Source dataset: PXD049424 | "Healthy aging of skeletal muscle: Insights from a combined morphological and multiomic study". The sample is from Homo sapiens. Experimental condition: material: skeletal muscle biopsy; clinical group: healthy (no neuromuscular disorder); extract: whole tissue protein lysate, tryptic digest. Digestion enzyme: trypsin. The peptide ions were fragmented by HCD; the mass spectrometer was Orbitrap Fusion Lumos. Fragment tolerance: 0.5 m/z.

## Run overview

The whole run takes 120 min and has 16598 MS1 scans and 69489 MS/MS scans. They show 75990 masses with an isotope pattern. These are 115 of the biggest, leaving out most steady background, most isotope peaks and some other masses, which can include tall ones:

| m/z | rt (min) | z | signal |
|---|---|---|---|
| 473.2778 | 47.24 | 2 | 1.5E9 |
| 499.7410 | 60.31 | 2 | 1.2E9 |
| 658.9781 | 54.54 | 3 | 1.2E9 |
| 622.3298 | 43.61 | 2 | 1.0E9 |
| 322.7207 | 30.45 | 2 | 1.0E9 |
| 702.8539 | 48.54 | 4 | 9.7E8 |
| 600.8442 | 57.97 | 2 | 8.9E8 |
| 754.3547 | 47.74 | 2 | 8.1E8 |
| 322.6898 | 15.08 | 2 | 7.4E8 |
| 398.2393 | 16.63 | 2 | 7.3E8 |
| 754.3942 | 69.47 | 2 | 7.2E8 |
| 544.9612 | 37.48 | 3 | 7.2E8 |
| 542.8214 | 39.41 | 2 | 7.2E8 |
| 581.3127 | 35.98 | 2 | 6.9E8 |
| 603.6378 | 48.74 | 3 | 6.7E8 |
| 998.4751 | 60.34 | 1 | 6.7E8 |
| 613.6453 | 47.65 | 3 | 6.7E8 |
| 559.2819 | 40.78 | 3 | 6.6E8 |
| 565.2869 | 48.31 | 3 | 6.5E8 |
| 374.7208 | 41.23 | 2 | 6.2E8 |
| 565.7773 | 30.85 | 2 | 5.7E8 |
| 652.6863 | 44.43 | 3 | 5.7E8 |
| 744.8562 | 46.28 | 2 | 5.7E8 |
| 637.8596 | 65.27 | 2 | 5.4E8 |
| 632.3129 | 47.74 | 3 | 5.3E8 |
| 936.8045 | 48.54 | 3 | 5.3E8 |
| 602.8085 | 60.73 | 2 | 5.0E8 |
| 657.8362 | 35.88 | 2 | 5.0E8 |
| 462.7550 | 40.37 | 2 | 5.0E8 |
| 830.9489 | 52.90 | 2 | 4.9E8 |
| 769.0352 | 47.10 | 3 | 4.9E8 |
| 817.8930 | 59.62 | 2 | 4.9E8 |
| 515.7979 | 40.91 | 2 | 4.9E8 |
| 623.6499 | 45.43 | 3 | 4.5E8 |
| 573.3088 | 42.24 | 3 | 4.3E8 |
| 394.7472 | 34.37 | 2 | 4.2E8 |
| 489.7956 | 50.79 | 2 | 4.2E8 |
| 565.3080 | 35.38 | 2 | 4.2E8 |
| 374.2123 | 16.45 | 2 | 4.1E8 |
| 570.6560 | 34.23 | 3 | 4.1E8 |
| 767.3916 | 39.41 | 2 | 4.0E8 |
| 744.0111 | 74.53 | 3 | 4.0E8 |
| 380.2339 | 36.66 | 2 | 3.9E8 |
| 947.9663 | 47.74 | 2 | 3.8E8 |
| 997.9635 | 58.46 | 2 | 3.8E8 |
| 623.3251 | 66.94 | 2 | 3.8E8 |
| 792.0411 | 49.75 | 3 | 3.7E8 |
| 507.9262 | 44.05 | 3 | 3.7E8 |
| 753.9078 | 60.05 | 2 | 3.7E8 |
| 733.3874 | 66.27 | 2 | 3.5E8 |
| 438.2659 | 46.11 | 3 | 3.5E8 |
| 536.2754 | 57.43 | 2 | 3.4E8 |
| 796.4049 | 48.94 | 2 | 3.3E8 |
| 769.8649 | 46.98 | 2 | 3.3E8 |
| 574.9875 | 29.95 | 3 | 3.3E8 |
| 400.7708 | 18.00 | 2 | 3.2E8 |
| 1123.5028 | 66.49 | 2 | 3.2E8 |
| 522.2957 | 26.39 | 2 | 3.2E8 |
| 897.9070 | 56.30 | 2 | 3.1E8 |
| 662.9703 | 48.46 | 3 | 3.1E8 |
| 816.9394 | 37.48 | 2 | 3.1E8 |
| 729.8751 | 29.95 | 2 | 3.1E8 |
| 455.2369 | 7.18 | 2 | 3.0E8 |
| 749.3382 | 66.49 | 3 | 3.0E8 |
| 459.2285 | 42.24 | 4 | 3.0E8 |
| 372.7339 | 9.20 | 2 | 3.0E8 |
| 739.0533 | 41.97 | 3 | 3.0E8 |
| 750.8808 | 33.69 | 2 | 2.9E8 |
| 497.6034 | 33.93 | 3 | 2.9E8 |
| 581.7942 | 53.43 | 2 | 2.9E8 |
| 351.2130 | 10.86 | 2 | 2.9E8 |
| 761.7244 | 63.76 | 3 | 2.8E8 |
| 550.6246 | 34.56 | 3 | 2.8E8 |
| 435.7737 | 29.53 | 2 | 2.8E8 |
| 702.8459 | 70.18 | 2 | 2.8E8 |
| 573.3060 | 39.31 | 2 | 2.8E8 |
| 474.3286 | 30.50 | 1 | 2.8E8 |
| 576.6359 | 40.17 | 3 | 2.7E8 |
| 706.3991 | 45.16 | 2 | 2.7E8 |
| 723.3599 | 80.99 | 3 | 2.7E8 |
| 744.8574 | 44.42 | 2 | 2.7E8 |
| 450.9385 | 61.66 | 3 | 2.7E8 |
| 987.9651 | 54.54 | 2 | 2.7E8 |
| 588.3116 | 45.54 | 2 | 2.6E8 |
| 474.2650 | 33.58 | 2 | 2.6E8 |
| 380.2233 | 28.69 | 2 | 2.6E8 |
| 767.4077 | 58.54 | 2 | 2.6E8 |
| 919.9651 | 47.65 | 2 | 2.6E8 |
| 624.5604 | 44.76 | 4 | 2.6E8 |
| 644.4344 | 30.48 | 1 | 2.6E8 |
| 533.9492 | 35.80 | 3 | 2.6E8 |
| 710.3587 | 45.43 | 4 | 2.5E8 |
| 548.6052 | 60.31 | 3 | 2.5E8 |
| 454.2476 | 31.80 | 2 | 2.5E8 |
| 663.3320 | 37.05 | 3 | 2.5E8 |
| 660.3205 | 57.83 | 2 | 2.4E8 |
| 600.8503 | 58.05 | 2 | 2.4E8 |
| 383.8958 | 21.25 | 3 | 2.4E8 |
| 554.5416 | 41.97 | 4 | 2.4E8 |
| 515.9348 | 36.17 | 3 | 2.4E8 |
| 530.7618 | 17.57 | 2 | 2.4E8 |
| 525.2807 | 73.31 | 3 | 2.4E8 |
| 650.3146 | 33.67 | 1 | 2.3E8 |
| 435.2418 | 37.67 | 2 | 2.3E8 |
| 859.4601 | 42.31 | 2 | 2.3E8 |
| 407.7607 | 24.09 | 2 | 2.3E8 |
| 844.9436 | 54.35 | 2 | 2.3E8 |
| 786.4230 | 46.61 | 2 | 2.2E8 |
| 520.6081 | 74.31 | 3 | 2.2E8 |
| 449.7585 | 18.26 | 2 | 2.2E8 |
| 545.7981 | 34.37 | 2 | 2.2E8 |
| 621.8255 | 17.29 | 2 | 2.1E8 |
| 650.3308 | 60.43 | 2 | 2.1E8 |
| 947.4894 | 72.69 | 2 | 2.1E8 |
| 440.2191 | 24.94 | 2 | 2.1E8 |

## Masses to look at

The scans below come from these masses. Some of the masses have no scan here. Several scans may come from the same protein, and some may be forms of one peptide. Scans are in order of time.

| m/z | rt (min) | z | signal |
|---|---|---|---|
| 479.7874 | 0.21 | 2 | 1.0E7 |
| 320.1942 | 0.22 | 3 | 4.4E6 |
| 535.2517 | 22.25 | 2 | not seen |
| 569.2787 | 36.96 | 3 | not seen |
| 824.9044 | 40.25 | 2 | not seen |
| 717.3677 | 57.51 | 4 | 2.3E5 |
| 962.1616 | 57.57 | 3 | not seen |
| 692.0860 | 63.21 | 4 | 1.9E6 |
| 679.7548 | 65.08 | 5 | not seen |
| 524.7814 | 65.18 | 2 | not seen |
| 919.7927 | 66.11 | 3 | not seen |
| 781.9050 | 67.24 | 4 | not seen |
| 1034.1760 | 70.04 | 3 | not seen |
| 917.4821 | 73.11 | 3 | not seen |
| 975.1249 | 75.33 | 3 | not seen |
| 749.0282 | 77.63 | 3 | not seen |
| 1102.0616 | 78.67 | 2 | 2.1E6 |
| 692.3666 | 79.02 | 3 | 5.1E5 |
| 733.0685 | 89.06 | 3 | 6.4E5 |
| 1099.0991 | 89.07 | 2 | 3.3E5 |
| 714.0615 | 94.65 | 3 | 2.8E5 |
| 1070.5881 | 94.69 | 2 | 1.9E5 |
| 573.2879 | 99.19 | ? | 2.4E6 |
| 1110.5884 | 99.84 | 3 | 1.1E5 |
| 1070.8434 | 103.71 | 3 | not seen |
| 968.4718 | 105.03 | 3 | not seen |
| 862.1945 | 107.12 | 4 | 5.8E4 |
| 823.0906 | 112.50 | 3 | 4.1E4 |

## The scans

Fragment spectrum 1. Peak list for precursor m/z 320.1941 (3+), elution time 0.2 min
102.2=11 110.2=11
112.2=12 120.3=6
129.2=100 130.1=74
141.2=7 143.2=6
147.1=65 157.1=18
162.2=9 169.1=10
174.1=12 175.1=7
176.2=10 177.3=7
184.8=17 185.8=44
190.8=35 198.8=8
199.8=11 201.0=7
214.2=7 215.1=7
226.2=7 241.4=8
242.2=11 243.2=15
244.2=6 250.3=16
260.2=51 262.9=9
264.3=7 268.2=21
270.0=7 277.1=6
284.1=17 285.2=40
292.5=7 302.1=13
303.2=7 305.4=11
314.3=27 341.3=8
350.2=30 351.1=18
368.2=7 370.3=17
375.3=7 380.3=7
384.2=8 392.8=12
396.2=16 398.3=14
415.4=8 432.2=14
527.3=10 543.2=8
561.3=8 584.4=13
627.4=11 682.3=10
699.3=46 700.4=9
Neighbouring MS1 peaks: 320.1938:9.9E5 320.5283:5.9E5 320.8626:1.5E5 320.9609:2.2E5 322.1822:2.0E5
Fragment assignments: 147.1: y1 +K, 260.2: y2 +L, 375.3: y3 +D, 432.2: y4 +G, 561.3: y5 +E, 285.2: b2 +RK, 143.2: b2++, 398.3: b3 +L, 199.8: b3++, 527.3: b4 +E, 264.3: b4++, 584.4: b5 +G, 699.3: b6 +D, 350.2: b6++, 380.3: b3-H2O, 341.3: b6-H2O++, 370.3: a3, 129.2: a1 or y1-H2O, 268.2: b2-NH3 or y7+++, 314.3: precursor-H2O+++, 700.4: b6 iso1
Match: RKLEGDLK, 0.85

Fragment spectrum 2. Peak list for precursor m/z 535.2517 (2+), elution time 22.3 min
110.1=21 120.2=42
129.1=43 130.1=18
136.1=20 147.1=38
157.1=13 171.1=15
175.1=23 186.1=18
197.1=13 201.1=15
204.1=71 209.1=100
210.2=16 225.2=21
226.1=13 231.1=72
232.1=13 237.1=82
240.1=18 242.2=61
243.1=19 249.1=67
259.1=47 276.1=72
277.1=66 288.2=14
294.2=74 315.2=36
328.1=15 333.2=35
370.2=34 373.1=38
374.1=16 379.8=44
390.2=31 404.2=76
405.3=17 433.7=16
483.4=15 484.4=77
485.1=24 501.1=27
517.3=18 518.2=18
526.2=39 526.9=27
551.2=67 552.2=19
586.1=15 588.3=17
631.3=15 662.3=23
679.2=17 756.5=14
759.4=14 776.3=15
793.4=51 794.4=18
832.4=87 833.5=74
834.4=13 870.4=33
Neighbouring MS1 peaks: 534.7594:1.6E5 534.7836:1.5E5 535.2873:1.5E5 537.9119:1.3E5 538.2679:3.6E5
Fragment assignments: 147.1: y1 +K, 204.1: y2 +G, 333.2: y3 +E, 404.2: y4 +A, 551.2: y5 +F, 276.1: y5++, 679.2: y6 +Q, 793.4: y7 +N, 129.1: y1-H2O, 186.1: y2-H2O, 662.3: y6-NH3, 259.1: b2-H2O, 373.1: b3-H2O, 501.1: b4-H2O, 249.1: a2, 526.2: precursor-H2O++, 120.2: Imm-F, 405.3: y4 iso1, 552.2: y5 iso1, 794.4: y7 iso1
Match: EFNQFAEGK, 0.99

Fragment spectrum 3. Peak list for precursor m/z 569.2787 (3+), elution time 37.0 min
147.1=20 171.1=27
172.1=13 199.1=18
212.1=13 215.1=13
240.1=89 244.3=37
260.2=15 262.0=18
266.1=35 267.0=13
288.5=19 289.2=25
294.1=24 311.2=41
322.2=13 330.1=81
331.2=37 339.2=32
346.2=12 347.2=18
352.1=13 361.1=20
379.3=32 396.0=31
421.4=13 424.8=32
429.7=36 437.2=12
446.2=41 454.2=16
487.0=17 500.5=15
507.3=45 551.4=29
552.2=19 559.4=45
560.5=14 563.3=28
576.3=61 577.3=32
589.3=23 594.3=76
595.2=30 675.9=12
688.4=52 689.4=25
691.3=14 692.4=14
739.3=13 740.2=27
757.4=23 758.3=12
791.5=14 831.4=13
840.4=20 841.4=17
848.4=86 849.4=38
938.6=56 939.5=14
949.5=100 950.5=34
Fragment assignments: 147.1: y1 +K, 260.2: y2 +L, 331.2: y3 +A, 446.2: y4 +D, 559.4: y5 +I, 688.4: y6 +E, 848.4: y7 +C(cam), 424.8: y7++, 949.5: y8 +T, 266.1: b2 +HQ, 507.3: b4 +IQ, 594.3: b5 +S, 757.4: b6 +Y, 429.7: b7++ +T, 831.4: y7-NH3, 576.3: b5-H2O, 739.3: b6-H2O, 840.4: b7-H2O, 379.3: b3 or b6++, 563.3: precursor-H2O+++, 560.5: y5 iso1, 595.2: b5 iso1, 689.4: y6 iso1, 758.3: b6 iso1, 849.4: y7 iso1, 950.5: y8 iso1
Match: HQIQSYTC(cam)EIDALK, 0.99

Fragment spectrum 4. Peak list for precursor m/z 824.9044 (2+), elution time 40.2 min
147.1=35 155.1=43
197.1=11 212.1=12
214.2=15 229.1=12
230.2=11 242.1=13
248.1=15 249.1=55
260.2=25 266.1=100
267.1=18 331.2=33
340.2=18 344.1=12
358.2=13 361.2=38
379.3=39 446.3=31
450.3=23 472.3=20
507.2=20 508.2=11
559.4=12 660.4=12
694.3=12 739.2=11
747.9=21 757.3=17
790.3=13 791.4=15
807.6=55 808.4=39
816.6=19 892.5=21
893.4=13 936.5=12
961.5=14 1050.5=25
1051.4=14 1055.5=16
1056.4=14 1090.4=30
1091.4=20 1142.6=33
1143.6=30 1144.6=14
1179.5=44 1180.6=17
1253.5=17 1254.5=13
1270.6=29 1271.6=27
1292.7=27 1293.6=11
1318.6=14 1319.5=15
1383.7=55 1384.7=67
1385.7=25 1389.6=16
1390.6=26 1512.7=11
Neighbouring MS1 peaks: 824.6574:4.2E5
Relative to scan 3, the neutral mass is about 57.02 Da lighter. Recurring here: scan 3's b2, b4, b6, y1, y2, y3, y4 and y5. Shifted by that mass: that scan's y7 to 791.4, y8 to 892.5.
Fragment assignments: 147.1: y1 +K, 260.2: y2 +L, 331.2: y3 +A, 446.3: y4 +D, 559.4: y5 +I, 791.4: y7 +CE, 892.5: y8 +T, 1055.5: y9 +Y, 1142.6: y10 +S, 1270.6: y11 +Q, 1383.7: y12 +I, 266.1: b2 +HQ, 379.3: b3 +I, 507.2: b4 +Q, 757.3: b6 +SY, 961.5: b8 +TC, 1090.4: b9 +E, 1318.6: b11 +ID, 1389.6: b12 +A, 242.1: y2-H2O, 1253.5: y11-NH3, 248.1: b2-H2O, 249.1: b2-NH3, 361.2: b3-H2O, 893.4: y8 iso1, 1091.4: b9 iso1, 1254.5: y11-NH3 iso1, 1271.6: y11 iso1
Match: HQIQSYTCEIDALK, 0.99

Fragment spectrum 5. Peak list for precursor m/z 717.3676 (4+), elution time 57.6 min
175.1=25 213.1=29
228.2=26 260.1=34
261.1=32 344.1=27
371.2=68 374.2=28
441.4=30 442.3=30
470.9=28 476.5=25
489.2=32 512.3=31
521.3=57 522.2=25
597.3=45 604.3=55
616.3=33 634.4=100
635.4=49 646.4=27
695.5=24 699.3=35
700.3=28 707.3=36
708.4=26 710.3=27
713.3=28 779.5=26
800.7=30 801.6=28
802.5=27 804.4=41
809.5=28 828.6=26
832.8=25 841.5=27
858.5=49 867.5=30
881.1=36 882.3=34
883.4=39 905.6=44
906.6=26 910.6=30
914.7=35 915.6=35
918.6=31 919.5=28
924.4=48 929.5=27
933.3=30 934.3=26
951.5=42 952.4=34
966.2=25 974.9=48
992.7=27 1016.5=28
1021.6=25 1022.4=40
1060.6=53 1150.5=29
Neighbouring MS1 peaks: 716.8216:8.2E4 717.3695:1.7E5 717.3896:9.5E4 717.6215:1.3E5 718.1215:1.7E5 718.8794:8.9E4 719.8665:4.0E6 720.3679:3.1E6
Fragment assignments: 260.1: y2 +IK, 521.3: y4 +NF, 634.4: y5 +I, 374.2: y6++ +L, 804.4: y7 +G, 918.6: y8 +N, 809.5: y15++, 1021.6: y20++, 832.8: y24+++, 371.2: b3 +KIE, 597.3: b5 +PE, 710.3: b6 +L, 882.3: b8 +DG, 951.5: b9 +S(-h2o), 476.5: b9++, 1022.4: b10 +A, 512.3: b10++, 1150.5: b11 +Q, 881.1: b17++, 924.4: b18++ +S, 974.9: b19++ +T, 1060.6: b21++ +NG, 616.3: y5-H2O, 522.2: y4 iso1, 635.4: y5 iso1
Match: KIEPELDGS(-h2o)AQVTSHDASTNGLINFIK, 0.60; else KIEPELD(-h2o)GSAQVTSHDASTNGLINFIK, 0.25

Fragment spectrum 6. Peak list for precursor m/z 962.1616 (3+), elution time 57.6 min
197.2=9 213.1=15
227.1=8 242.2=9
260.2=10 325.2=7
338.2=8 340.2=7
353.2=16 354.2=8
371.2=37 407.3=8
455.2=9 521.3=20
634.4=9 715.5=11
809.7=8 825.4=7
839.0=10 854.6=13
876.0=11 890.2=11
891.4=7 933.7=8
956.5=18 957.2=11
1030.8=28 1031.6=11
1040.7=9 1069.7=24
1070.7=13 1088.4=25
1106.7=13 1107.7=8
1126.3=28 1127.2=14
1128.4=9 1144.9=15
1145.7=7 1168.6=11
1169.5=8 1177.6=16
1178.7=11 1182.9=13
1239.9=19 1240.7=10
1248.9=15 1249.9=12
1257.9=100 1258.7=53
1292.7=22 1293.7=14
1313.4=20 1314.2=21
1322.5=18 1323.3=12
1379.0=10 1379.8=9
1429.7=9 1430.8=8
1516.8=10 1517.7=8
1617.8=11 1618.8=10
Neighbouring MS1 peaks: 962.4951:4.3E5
Fragment assignments: 260.2: y2 +IK, 407.3: y3 +F, 521.3: y4 +N, 634.4: y5 +I, 1106.7: y10, 1177.6: y11 +A, 1292.7: y12 +D, 1429.7: y13 +H, 715.5: y13++, 1516.8: y14 +S, 1617.8: y15 +T, 809.7: y15++, 1030.8: y20++, 1144.9: y22++ +LD, 1257.9: y24++ +PE, 839.0: y24+++, 1322.5: y25++ +E, 1379.0: y26++ +I, 242.2: b2 +KI, 371.2: b3 +E, 825.4: b7, 1168.6: b11, 854.6: b16++, 890.2: b17++ +A, 933.7: b18++ +S, 1069.7: b21++ +TNG, 1126.3: b22++ +L, 1182.9: b23++ +I, 1239.9: b24++ +N, 353.2: b3-H2O, 876.0: b25+++ or y25-H2O+++, 1313.4: b25++ or y25-H2O++, 956.5: precursor-H2O+++, 1107.7: y10 iso1, 1169.5: b11 iso1, 1178.7: y11 iso1, 1293.7: y12 iso1, 1430.8: y13 iso1, 1517.7: y14 iso1, 1618.8: y15 iso1
Match: KIEPELDGSAQVTSHDASTNGLINFIK, 0.99

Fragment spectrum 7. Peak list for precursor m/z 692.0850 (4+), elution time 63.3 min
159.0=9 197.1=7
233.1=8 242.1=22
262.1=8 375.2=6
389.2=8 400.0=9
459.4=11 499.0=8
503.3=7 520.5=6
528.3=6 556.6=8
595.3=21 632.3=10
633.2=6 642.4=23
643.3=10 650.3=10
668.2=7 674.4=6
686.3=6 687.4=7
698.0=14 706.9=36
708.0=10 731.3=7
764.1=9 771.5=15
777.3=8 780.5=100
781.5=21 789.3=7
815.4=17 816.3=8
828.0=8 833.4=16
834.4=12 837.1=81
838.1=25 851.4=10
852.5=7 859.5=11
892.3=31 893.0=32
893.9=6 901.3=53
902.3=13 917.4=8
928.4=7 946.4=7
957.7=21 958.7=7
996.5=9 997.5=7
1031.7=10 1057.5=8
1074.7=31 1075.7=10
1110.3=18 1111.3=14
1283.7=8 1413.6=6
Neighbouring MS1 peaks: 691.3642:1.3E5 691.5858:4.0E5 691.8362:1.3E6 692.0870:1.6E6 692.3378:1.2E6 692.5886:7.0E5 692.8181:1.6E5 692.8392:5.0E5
Fragment assignments: 262.1: y2 +DK, 375.2: y3 +L, 503.3: y4 +Q, 632.3: y5 +E, 731.3: y6 +V, 859.5: y7 +K, 996.5: y8 +H, 499.0: y8++, 1283.7: y11 +GDD, 642.4: y11++, 706.9: y12++ +E, 780.5: y13++ +F, 837.1: y14++ +L, 901.3: y15++ +Q(deam), 1031.7: y17++ +FL, 1074.7: y18++ +S, 159.0: b2 +GT, 851.4: b9, 698.0: y12-H2O++, 771.5: y13-H2O++, 242.1: b3-H2O, 528.3: b6-H2O, 686.3: b8-H2O, 833.4: b9-H2O, 946.4: b10-H2O, 668.2: b13-H2O++, 828.0: b16++ or y14-H2O++, 852.5: b9 iso1, 997.5: y8 iso1
Match: GTTGTQASFLQ(deam)LFEGDDHKVEQLDK, 0.75; else GTTGTQASFLQLFEGDDHKVEQLDK with an M+1 precursor, 0.15

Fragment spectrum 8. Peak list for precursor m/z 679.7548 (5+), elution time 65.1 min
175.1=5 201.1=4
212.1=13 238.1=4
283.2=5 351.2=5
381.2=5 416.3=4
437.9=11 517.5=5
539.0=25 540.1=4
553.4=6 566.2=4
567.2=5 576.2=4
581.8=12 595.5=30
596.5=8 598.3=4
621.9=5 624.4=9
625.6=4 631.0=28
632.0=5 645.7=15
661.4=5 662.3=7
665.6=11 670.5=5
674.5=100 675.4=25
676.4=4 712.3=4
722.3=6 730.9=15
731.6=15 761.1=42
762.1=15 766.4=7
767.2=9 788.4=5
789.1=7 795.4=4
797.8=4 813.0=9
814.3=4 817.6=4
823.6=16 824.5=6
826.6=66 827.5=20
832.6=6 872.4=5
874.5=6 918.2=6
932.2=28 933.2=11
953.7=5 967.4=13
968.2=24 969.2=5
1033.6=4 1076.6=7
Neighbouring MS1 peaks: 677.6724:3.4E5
Fragment assignments: 761.1: y6, 437.9: y7++ +L, 539.0: y9++ +SD, 674.5: y12++ +SAL, 730.9: y13++ +L, 823.6: y15++ +N(deam)A, 872.4: y16++ +P, 581.8: y16+++, 813.0: b8, 826.6: b16++, 932.2: b18++ +PN(deam), 968.2: b19++ +A, 645.7: b13++ or b19+++, 762.1: y6 iso1
Match: KVADALTNAVAHVDDMPN(deam)ALSALSDLHAHKLR, 0.50; else KVADALTN(deam)AVAHVDDMPNALSALSDLHAHKLR, 0.25; else KVADALTNAVAHVDDMPNALSALSDLHAHKLR with an M+1 precursor, 0.10

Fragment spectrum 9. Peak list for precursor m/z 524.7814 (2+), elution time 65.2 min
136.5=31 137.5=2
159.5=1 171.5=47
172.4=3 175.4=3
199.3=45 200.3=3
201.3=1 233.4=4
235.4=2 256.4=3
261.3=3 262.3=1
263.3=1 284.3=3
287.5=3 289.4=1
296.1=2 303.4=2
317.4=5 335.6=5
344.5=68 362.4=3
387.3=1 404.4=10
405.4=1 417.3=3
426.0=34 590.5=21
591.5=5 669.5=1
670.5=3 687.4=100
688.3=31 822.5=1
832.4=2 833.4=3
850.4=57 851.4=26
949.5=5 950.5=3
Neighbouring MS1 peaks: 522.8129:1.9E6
Fragment assignments: none
Match: no peptide assigned

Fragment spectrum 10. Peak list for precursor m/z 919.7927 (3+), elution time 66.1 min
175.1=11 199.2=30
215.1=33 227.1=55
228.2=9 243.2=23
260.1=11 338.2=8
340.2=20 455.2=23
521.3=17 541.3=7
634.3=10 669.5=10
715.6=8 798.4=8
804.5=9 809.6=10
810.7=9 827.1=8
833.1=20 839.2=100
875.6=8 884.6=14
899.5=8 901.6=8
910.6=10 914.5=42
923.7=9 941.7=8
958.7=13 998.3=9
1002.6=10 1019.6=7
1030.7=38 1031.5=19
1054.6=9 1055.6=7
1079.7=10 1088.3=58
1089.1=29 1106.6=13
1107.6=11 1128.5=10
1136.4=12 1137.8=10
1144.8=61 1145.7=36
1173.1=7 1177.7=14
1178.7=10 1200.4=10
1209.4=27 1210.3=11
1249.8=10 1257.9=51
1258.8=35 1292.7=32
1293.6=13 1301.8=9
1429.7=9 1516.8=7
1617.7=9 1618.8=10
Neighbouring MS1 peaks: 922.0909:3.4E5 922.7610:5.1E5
Relative to scan 6, this peptide measures about 127.11 Da lighter. The peaks in common include that scan's y13++, y14, y15, y15++, y20++, y22++, y24++ and y24+++.
Fragment assignments: 260.1: y2 +IK, 521.3: y4 +NF, 634.3: y5 +I, 804.5: y7 +GL, 1019.6: y9 +TN, 1106.6: y10 +S, 1177.7: y11 +A, 1292.7: y12 +D, 1429.7: y13 +H, 715.6: y13++, 1516.8: y14 +S, 1617.7: y15 +T, 809.6: y15++, 923.7: y17++ +Q(deam)V, 1030.7: y20++ +GSA, 1088.3: y21++ +D, 1144.8: y22++ +L, 1209.4: y23++ +E, 1257.9: y24++ +P, 839.2: y24+++, 243.2: b2 +IE, 340.2: b3 +P, 1249.8: b24++, 901.6: y8-NH3, 1079.7: y21-H2O++, 215.1: a2, 1002.6: y19++ or y9-NH3, 1107.6: y10 iso1, 1178.7: y11 iso1, 1293.6: y12 iso1, 1618.8: y15 iso1
Match: IEPELDGSAQ(deam)VTSHDASTNGLINFIK, 0.60; else IEPELDGSAQVTSHDASTNGLINFIK with an M+1 precursor, 0.25

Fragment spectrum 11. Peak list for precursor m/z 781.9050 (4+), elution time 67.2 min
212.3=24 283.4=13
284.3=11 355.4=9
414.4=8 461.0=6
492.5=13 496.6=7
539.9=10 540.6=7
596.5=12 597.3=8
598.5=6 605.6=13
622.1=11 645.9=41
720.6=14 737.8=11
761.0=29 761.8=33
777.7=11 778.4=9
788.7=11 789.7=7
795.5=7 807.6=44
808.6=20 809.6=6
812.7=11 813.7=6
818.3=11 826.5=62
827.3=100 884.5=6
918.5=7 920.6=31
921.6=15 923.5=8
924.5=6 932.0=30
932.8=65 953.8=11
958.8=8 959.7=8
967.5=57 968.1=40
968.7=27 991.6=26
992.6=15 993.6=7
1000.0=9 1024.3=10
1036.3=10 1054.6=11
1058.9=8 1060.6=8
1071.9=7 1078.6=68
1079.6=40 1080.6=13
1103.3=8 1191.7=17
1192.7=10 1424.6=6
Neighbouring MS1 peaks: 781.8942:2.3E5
Fragment assignments: 355.4: y3 +AHK, 605.6: y5 +LH, 720.6: y6 +D, 807.6: y7 +S, 920.6: y8 +L, 461.0: y8++, 991.6: y9 +A, 496.6: y9++, 1078.6: y10 +S, 539.9: y10++, 737.8: y14++, 1036.3: y19++, 1071.9: y20++ +A, 1000.0: y29+++, 414.4: b4, 884.5: b9, 1054.6: b11 +VA, 761.0: b15++, 826.5: b16++ +M, 932.0: b18++ +PN, 622.1: b18+++, 1024.3: b20++ +AL, 1103.3: b22++ +SA, 1060.6: y10-H2O, 795.5: b8-H2O, 492.5: y4 or b10++, 596.5: b12++ or y11++, 958.8: b19-H2O++ or y18-H2O++, 967.5: y18++ or b19++, 1191.7: y11 or b12, 777.7: precursor-H2O++++, 808.6: y7 iso1, 921.6: y8 iso1, 992.6: y9 iso1, 1079.6: y10 iso1
Match: KVADALTNAVAHVDDMPNALSALSDLHAHK, 0.99

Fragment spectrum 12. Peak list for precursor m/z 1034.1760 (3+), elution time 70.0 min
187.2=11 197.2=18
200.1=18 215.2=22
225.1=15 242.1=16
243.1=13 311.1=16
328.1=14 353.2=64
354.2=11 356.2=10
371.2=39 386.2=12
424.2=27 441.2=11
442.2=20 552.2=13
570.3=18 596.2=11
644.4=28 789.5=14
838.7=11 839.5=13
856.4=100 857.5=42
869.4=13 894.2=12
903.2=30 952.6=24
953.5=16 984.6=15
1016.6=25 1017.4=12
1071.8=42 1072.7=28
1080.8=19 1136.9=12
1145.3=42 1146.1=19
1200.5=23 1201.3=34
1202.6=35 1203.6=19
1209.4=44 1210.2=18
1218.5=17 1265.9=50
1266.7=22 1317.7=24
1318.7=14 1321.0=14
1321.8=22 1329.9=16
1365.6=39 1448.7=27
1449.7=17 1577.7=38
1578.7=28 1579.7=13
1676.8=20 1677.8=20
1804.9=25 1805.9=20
Fragment assignments: 644.4: y6, 856.4: y8 +PD, 984.6: y9 +K, 1071.8: y10 +S, 1202.6: y11 +M, 1317.7: y12 +D, 1448.7: y13 +M, 1577.7: y14 +E, 789.5: y14++, 1676.8: y15 +V, 1804.9: y16 +Q, 903.2: y16++, 952.6: y17++ +V, 1016.6: y18++ +Q, 1145.3: y20++ +EQ(deam), 1209.4: y21++ +Q, 1265.9: y22++ +L, 1365.6: y24++ +AQ, 371.2: b3 +ELQ, 442.2: b4 +A, 570.3: b5 +Q, 225.1: b2-H2O, 353.2: b3-H2O, 424.2: b4-H2O, 552.2: b5-H2O, 215.2: a2, 857.5: y8 iso1, 1072.7: y10 iso1, 1203.6: y11 iso1, 1318.7: y12 iso1, 1449.7: y13 iso1, 1578.7: y14 iso1, 1677.8: y15 iso1, 1805.9: y16 iso1
Match: ELQAQLQEQ(deam)QVQVEMDMSKPDLTAALR, 0.40; else ELQAQLQ(deam)EQQVQVEMDMSKPDLTAALR, 0.30; else ELQAQLQEQQ(deam)VQVEMDMSKPDLTAALR, 0.15; else ELQAQLQEQQVQ(deam)VEMDMSKPDLTAALR, 0.05

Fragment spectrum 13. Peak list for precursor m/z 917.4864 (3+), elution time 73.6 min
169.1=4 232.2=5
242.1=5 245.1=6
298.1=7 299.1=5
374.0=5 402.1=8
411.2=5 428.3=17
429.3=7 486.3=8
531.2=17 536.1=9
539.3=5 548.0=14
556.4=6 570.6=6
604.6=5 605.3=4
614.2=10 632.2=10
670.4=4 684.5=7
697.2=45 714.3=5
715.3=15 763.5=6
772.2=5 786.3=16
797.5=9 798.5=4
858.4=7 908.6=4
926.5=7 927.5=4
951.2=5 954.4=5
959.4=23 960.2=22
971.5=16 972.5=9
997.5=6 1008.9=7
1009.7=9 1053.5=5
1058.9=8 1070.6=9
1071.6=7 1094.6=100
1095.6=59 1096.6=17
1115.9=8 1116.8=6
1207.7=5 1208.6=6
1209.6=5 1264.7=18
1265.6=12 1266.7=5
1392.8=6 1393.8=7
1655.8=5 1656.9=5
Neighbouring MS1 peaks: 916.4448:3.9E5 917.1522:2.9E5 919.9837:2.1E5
Fragment assignments: 232.2: y2 +GR, 428.3: y4 +PV, 556.4: y5 +Q, 684.5: y6 +Q, 797.5: y7 +L, 926.5: y8 +E, 997.5: y9 +A, 1094.6: y10 +P, 548.0: y10++, 1207.7: y11 +L, 604.6: y11++, 1264.7: y12 +G, 1393.8: y13 +Q(deam), 697.2: y13++, 242.1: b2 +QL, 714.3: b6, 858.4: b8 +SG, 971.5: b9 +L, 486.3: b9++, 1070.6: b10 +V, 536.1: b10++, 1656.9: b16, 411.2: y4-NH3, 539.3: y5-NH3, 908.6: y8-H2O, 954.4: b9-NH3, 1053.5: b10-NH3, 670.4: b13-H2O++, 763.5: b15-H2O++, 429.3: y4 iso1, 798.5: y7 iso1, 927.5: y8 iso1, 972.5: b9 iso1, 1071.6: b10 iso1, 1095.6: y10 iso1, 1265.6: y12 iso1
Match: QLHTAYSGLVSSLQ(deam)GLPAELQQPVGR, 0.70; else QLHTAYSGLVSSLQGLPAELQQPVGR with an M+1 precursor, 0.15

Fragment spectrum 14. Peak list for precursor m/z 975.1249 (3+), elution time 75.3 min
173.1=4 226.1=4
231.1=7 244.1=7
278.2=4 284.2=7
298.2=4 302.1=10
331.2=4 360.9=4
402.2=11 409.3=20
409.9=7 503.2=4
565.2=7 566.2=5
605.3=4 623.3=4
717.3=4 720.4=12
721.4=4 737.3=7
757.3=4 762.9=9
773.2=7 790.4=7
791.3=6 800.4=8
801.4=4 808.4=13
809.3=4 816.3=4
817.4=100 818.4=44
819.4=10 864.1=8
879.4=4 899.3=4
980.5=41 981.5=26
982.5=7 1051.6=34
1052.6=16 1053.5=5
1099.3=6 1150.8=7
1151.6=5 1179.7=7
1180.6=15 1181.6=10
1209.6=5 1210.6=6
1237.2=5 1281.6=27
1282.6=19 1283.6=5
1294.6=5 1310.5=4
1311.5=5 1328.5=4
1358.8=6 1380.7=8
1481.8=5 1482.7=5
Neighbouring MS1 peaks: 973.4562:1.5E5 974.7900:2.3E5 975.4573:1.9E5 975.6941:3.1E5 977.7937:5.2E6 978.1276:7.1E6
Fragment assignments: 623.3: y5, 720.4: y6 +P, 817.4: y7 +P, 409.3: y7++, 980.5: y8 +Y, 1051.6: y9 +A, 1180.6: y10 +E, 1281.6: y11 +T, 1380.7: y12 +V, 1481.8: y13 +T, 1179.7: y22++, 402.2: b4, 565.2: b5 +Y, 808.4: b8 +GSV, 1328.5: b13, 244.1: y2-H2O, 800.4: y7-NH3, 790.4: b8-H2O, 1310.5: b13-H2O, 1311.5: b13-NH3, 762.9: b15-H2O++, 801.4: y7-NH3 iso1, 809.3: b8 iso1, 818.4: y7 iso1, 981.5: y8 iso1, 1052.6: y9 iso1, 1181.6: y10 iso1, 1282.6: y11 iso1, 1482.7: y13 iso1
Match: ASNEYGSVSC(cam)TATLTVTEAYPPTFLSR with an M+1 precursor, 0.90

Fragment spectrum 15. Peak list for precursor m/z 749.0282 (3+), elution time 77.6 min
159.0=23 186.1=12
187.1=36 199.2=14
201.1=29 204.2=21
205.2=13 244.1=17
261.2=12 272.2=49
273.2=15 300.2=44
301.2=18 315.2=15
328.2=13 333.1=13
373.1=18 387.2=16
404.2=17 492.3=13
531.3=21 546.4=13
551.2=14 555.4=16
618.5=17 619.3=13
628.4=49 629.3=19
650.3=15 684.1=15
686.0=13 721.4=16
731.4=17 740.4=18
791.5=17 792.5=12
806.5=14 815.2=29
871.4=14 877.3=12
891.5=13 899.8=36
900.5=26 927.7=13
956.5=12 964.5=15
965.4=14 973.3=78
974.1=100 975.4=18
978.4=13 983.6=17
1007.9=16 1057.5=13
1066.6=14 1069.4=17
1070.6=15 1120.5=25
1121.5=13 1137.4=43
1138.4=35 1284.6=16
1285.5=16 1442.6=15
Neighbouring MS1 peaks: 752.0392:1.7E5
Fragment assignments: 204.2: y2 +GK, 333.1: y3 +E, 404.2: y4 +A, 551.2: y5 +F, 1442.6: y12, 815.2: y14++ +SV, 871.4: y15++ +L, 899.8: y16++ +G, 973.3: y17++ +F, 1066.6: y18++ +W, 300.2: b2 +LW, 186.1: y2-H2O, 187.1: y2-NH3, 315.2: y3-H2O, 387.2: y4-NH3, 272.2: a2, 159.0: Imm-W
Match: LWFGLSVDEKEFN(deam)QFAEGK, 0.50; else LWFGLSVDEKEFNQ(deam)FAEGK, 0.45

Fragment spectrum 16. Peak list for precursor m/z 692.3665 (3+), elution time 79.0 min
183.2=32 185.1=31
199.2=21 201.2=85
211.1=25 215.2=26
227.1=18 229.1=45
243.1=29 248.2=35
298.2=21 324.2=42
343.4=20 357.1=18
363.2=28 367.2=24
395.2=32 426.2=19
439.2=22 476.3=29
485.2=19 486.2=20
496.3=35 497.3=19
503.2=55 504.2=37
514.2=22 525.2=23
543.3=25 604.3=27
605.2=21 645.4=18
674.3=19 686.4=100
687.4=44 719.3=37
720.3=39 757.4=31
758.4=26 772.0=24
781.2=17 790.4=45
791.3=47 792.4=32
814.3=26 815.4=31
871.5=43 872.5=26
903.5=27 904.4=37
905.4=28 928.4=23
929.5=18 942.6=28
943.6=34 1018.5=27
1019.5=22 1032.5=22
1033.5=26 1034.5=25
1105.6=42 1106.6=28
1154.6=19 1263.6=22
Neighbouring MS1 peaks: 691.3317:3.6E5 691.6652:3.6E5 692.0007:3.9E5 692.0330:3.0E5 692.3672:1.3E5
Fragment assignments: 248.2: y2 +TK, 363.2: y3 +D, 476.3: y4 +L, 686.4: y6 +PL, 757.4: y7 +A, 872.5: y8 +N(deam), 1019.5: y9 +F, 229.1: b2 +EV, 514.2: b5 +LAT, 485.2: b10++, 211.1: b2-H2O, 324.2: b3-H2O, 395.2: b4-H2O, 496.3: b5-H2O, 201.2: a2, 687.4: y6 iso1
Match: EVLATPSLSASFN(deam)APLLDTK, 0.50; else EVLATPSLSASFNAPLLDTK with an M+1 precursor, 0.15

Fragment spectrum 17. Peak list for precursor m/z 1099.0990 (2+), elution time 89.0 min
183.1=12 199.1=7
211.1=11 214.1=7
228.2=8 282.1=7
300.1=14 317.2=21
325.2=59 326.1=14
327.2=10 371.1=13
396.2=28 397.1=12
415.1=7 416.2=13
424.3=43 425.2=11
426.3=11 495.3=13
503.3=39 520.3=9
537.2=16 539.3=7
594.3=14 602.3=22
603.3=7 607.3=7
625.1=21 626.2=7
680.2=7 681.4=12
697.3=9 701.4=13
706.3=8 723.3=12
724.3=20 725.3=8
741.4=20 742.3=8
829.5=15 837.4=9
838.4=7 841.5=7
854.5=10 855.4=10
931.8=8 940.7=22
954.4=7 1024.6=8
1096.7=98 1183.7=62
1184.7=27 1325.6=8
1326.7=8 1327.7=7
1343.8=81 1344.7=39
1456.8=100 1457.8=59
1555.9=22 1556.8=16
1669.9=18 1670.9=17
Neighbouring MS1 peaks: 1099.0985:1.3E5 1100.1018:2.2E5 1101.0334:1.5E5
Fragment assignments: 317.2: y3 +GIK, 416.2: y4 +V, 503.3: y5 +S, 602.3: y6 +V, 701.4: y7 +V, 829.5: y8 +Q, 1096.7: y11 +PGI, 1183.7: y12 +S, 1343.8: y13 +C(cam), 1456.8: y14 +L, 1555.9: y15 +V, 1669.9: y16 +N, 940.7: y18++ +PL, 415.1: b4, 741.4: b7 +LNV, 854.5: b8 +L, 1325.6: y13-H2O, 199.1: b2-H2O, 625.1: b6-NH3, 723.3: b7-H2O, 724.3: b7-NH3, 837.4: b8-NH3, 300.1: b3-H2O or y3-NH3, 603.3: y6 iso1, 626.2: b6-NH3 iso1, 725.3: b7-NH3 iso1, 742.3: b7 iso1, 1184.7: y12 iso1, 1344.7: y13 iso1, 1457.8: y14 iso1, 1556.8: y15 iso1, 1670.9: y16 iso1
Match: DTTPLNVLC(cam)SPGIQVVSVGIK, 0.99

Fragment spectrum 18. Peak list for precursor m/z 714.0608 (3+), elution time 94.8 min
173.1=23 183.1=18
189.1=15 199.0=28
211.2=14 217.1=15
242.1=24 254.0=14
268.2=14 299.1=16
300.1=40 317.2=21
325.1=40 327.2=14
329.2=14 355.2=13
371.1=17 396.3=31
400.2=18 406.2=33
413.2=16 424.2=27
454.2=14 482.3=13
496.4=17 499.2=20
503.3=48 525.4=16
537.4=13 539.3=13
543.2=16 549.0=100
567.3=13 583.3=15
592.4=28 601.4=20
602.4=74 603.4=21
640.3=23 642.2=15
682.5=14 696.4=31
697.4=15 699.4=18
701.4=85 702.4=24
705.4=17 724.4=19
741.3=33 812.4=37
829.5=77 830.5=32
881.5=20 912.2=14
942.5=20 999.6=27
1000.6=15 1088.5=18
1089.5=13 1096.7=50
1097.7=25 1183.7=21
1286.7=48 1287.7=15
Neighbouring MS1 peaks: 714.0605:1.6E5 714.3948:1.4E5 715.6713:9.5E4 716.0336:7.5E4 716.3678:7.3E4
Compared with scan 17, this peptide measures about 57.02 Da lighter. Shared peaks include that scan's b7, y3, y5, y6, y7, y8, y11 and y12. Shifted by that mass, divided by the ion's charge: scan 17's y13 to 1286.7, y18++ to 912.2.
Fragment assignments: 317.2: y3 +GIK, 503.3: y5 +SV, 602.4: y6 +V, 701.4: y7 +V, 829.5: y8 +Q, 942.5: y9 +I, 999.6: y10 +G, 1096.7: y11 +P, 549.0: y11++, 1183.7: y12 +S, 592.4: y12++, 1286.7: y13 +C, 912.2: y18++, 217.1: b2 +DT, 642.2: b6, 741.3: b7 +V, 242.1: y2-H2O, 299.1: y3-H2O, 583.3: y12-H2O++, 199.0: b2-H2O, 300.1: b3-H2O, 724.4: b7-NH3, 189.1: a2, 603.4: y6 iso1, 702.4: y7 iso1, 830.5: y8 iso1, 1000.6: y10 iso1, 1097.7: y11 iso1, 1287.7: y13 iso1
Match: DTTPLNVLCSPGIQVVSVGIK, 0.99

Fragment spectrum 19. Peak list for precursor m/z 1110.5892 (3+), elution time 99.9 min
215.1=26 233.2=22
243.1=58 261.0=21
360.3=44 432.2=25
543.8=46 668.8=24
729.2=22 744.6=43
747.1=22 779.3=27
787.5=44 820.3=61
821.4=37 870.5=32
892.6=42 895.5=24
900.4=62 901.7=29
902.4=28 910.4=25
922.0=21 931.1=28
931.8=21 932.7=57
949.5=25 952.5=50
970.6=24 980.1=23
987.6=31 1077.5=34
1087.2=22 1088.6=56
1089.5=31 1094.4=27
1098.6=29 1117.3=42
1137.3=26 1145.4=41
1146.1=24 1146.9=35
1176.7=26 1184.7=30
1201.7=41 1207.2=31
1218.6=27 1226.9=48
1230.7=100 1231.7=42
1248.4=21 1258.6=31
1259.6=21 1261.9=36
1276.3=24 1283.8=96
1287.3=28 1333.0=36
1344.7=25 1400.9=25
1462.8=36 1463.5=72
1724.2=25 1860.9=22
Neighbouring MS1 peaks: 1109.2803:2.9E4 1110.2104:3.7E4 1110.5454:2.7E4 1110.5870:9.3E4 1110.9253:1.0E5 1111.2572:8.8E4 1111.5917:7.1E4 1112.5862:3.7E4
Fragment assignments: 432.2: y4, 900.4: y8, 1088.6: y10 +ST, 1201.7: y11 +I, 1258.6: y12 +G, 1226.9: y22++, 1333.0: y24++ +VI, 1462.8: y26++ +PY, 243.1: b2 +EI, 980.1: b16++, 1184.7: y11-NH3, 1230.7: b10-H2O, 215.1: a2, 1089.5: y10 iso1, 1231.7: b10-H2O iso1, 1259.6: y12 iso1
Match: EIYPYVIQELRPTLNELGISTPEELGLDK, 0.25

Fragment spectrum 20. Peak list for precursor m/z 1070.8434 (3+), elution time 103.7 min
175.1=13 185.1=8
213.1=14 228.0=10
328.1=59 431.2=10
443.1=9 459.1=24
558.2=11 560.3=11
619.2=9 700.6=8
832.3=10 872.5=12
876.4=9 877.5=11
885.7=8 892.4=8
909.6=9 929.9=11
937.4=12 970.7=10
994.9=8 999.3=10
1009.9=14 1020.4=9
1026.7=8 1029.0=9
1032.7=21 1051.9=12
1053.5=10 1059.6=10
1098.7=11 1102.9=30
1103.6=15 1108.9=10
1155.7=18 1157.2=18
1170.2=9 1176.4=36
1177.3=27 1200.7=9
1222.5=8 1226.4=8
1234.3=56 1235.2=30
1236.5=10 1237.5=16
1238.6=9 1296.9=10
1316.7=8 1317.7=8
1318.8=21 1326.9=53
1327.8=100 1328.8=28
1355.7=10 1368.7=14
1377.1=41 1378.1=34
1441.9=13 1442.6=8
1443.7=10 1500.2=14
Fragment assignments: 175.1: y1 +R, 1098.7: y9, 909.6: y15++, 1009.9: y17++ +SL, 1102.9: y18++ +W, 1176.4: y19++ +F, 1326.9: y21++ +WD, 1441.9: y23++ +MV, 213.1: b2 +DP, 328.1: b3 +D, 459.1: b4 +M, 558.2: b5 +V, 1170.2: b19++, 1317.7: y21-H2O++, 185.1: a2, 431.2: a4
Match: DPDMVWDFWSLRPESLHQVSFLFSDR with an M+1 precursor, 0.40; else DPDMVWDFWSLRPESLHQ(deam)VSFLFSDR, 0.25

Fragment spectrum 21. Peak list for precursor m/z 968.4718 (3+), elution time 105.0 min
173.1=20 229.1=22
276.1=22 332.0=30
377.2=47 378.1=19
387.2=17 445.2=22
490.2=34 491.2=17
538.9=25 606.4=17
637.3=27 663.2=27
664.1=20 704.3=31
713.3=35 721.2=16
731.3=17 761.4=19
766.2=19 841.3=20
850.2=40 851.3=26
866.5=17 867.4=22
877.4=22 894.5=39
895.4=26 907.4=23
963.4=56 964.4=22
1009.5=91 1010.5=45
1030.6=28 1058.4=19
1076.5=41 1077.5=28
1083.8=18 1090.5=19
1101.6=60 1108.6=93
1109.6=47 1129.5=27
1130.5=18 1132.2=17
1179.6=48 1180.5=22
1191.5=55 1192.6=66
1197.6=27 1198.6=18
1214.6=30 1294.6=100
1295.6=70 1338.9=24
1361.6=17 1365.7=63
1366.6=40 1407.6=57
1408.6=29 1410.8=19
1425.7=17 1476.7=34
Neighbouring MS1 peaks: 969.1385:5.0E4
Fragment assignments: 276.1: y2 +TR, 377.2: y3 +T, 490.2: y4 +L, 637.3: y5 +F, 766.2: y6 +E, 894.5: y7 +Q, 1009.5: y8 +N(deam), 1108.6: y9 +V, 1179.6: y10 +A, 1294.6: y11 +D, 1365.7: y12 +A, 721.2: b8, 850.2: b9 +E, 963.4: b10 +L, 1076.5: b11 +L, 538.9: b11++, 1191.5: b12 +D, 1425.7: b14 +FS, 713.3: b14++, 877.4: y7-NH3, 1090.5: y9-H2O, 704.3: b14-H2O++, 731.3: y13-NH3++ or y13-H2O++, 851.3: b9 iso1, 895.4: y7 iso1, 964.4: b10 iso1, 1010.5: y8 iso1, 1077.5: b11 iso1, 1109.6: y9 iso1, 1180.5: y10 iso1, 1295.6: y11 iso1, 1366.6: y12 iso1
Match: TPSSYGAGELLDFSLADAVN(deam)QEFLTTR, 0.65; else TPSSYGAGELLDFSLADAVNQ(deam)EFLTTR, 0.20

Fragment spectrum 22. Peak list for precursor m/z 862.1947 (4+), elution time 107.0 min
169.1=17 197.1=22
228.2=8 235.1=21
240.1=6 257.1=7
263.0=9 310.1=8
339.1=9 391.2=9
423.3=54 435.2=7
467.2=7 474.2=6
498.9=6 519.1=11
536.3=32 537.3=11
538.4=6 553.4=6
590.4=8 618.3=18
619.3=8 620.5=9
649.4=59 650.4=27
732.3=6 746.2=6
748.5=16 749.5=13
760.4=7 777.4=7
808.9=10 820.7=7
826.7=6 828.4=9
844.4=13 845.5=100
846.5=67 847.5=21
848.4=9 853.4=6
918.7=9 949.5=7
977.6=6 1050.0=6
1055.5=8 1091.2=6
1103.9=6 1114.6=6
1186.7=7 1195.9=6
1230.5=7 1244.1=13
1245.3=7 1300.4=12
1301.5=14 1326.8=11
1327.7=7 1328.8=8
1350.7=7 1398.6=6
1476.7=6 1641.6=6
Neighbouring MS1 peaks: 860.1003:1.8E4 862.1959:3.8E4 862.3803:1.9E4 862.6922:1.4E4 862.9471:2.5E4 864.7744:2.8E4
Fragment assignments: 435.2: y3 +FLR, 536.3: y4 +T, 649.4: y5 +L, 748.5: y6 +V, 845.5: y7 +P, 1114.6: y10 +GVI, 1326.8: y12 +PD, 1350.7: y24++, 263.0: b2 +YV, 391.2: b3 +Q, 519.1: b4 +Q, 618.3: b5 +V, 746.2: b6 +Q, 235.1: a2, 423.3: y7++ or b7++, 828.4: b7-NH3 or y7-NH3, 1301.5: y23++ or b23++, 537.3: y4 iso1, 619.3: b5 iso1, 650.4: y5 iso1, 846.5: y7 iso1, 1327.7: y12 iso1
Match: YVQQVQVSCFNELEVCIHPDGVIPVLTFLR, 0.99

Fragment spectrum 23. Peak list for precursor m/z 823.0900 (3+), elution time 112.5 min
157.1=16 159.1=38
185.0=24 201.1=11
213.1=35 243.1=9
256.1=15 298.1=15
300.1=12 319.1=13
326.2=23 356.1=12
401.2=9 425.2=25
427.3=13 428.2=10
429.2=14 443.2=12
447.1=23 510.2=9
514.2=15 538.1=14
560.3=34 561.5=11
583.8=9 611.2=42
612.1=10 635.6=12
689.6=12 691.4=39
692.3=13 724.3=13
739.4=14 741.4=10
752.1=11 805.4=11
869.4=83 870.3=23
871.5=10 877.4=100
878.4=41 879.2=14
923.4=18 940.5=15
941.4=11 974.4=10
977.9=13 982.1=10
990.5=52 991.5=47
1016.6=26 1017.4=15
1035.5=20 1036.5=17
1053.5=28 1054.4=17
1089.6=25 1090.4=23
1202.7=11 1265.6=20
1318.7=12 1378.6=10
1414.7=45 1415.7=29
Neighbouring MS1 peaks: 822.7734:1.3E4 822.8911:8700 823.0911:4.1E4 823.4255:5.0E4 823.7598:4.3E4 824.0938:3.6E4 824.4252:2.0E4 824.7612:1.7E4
Fragment assignments: 319.1: y3 +GDK, 447.1: y4 +Q, 560.3: y5 +L, 691.4: y6 +M, 877.4: y7 +W, 990.5: y8 +I, 1089.6: y9 +V, 1202.7: y10 +I, 1414.7: y12 +PD, 977.9: y17++, 185.0: b2 +AL, 256.1: b3 +A, 514.2: b5 +EE, 611.2: b6 +P, 940.5: b9 +QNS, 1053.5: b10 +L, 1265.6: b12 +PD, 1378.6: b13 +I, 429.2: y4-H2O, 923.4: b9-NH3, 1035.5: b10-H2O, 157.1: a2, 739.4: b7 or b14++, 159.1: Imm-W, 561.5: y5 iso1, 612.1: b6 iso1, 692.3: y6 iso1, 878.4: y7 iso1, 1054.4: b10 iso1, 1415.7: y12 iso1
Match: ALAEEPQNSLPDIVIWMLQGDK, 0.99

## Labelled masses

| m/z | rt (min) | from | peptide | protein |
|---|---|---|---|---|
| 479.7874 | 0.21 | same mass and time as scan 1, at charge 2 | RKLEGDLK | MYH7 (or a close relative) |
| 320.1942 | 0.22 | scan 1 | RKLEGDLK | MYH7 (or a close relative) |
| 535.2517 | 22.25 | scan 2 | EFNQFAEGK | DYSF |
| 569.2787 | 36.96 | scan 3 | HQIQSYTC(cam)EIDALK | DES |
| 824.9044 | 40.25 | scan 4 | HQIQSYTCEIDALK | DES |
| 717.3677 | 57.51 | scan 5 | KIEPELDGS(-h2o)AQVTSHDASTNGLINFIK (site uncertain) | GPI |
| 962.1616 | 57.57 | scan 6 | KIEPELDGSAQVTSHDASTNGLINFIK | GPI |
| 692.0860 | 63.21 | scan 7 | GTTGTQASFLQ(deam)LFEGDDHKVEQLDK (uncertain) | ADSL |
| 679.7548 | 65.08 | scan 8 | KVADALTNAVAHVDDMPN(deam)ALSALSDLHAHKLR (modification uncertain) | HBA1 (or a close relative) |
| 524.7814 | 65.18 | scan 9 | not assigned | - |
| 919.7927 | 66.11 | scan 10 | IEPELDGSAQ(deam)VTSHDASTNGLINFIK (modification uncertain) | GPI |
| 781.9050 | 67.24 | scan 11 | KVADALTNAVAHVDDMPNALSALSDLHAHK | HBA1 (or a close relative) |
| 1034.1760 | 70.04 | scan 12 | ELQAQLQEQ(deam)QVQVEMDMSKPDLTAALR (site uncertain) | DES |
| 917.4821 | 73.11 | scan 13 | QLHTAYSGLVSSLQ(deam)GLPAELQQPVGR (uncertain) | PLIN4 |
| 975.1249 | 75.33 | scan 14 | ASNEYGSVSC(cam)TATLTVTEAYPPTFLSR with an M+1 precursor | TTN |
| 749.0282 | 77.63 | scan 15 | LWFGLSVDEKEFN(deam)QFAEGK (site uncertain) | DYSF |
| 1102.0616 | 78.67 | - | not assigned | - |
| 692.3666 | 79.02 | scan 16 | EVLATPSLSASFN(deam)APLLDTK (uncertain) | DYSF, if the peptide is right |
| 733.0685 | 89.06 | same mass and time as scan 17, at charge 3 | DTTPLNVLC(cam)SPGIQVVSVGIK | COL6A1 |
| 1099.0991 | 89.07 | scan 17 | DTTPLNVLC(cam)SPGIQVVSVGIK | COL6A1 |
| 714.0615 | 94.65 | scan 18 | DTTPLNVLCSPGIQVVSVGIK | COL6A1 |
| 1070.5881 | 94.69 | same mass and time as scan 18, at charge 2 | DTTPLNVLCSPGIQVVSVGIK | COL6A1 |
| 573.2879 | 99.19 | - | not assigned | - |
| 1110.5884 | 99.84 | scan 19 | EIYPYVIQELRPTLNELGISTPEELGLDK (only a guess) | - |
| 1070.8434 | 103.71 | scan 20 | DPDMVWDFWSLRPESLHQVSFLFSDR with an M+1 precursor (only a guess) | CAT, if the peptide is right |
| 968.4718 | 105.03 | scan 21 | TPSSYGAGELLDFSLADAVN(deam)QEFLTTR (site uncertain) | DES |
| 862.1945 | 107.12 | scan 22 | YVQQVQVSCFNELEVCIHPDGVIPVLTFLR | NDUFS3 |
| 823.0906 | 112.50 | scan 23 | ALAEEPQNSLPDIVIWMLQGDK | DYSF |

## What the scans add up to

- Scans 2, 15 and 23: 3 peptides of Dysferlin (DYSF, O75923). These scans cover residues 781-802 and 856-874 of its 2080 residues. Scan 16 may belong here too.
- Scans 3, 4, 12 and 21: 3 peptides of Desmin (DES, P17661). These scans cover residues 79-105, 249-275 and 326-339 of its 470 residues.
- Scans 5, 6 and 10: 2 peptides of Glucose-6-phosphate isomerase (GPI, P06744). These scans cover residues 524-550 of its 558 residues.
- Scans 8 and 11: 2 peptides of Hemoglobin subunit alpha (HBA1, P69905). These scans cover residues 62-93 of its 142 residues.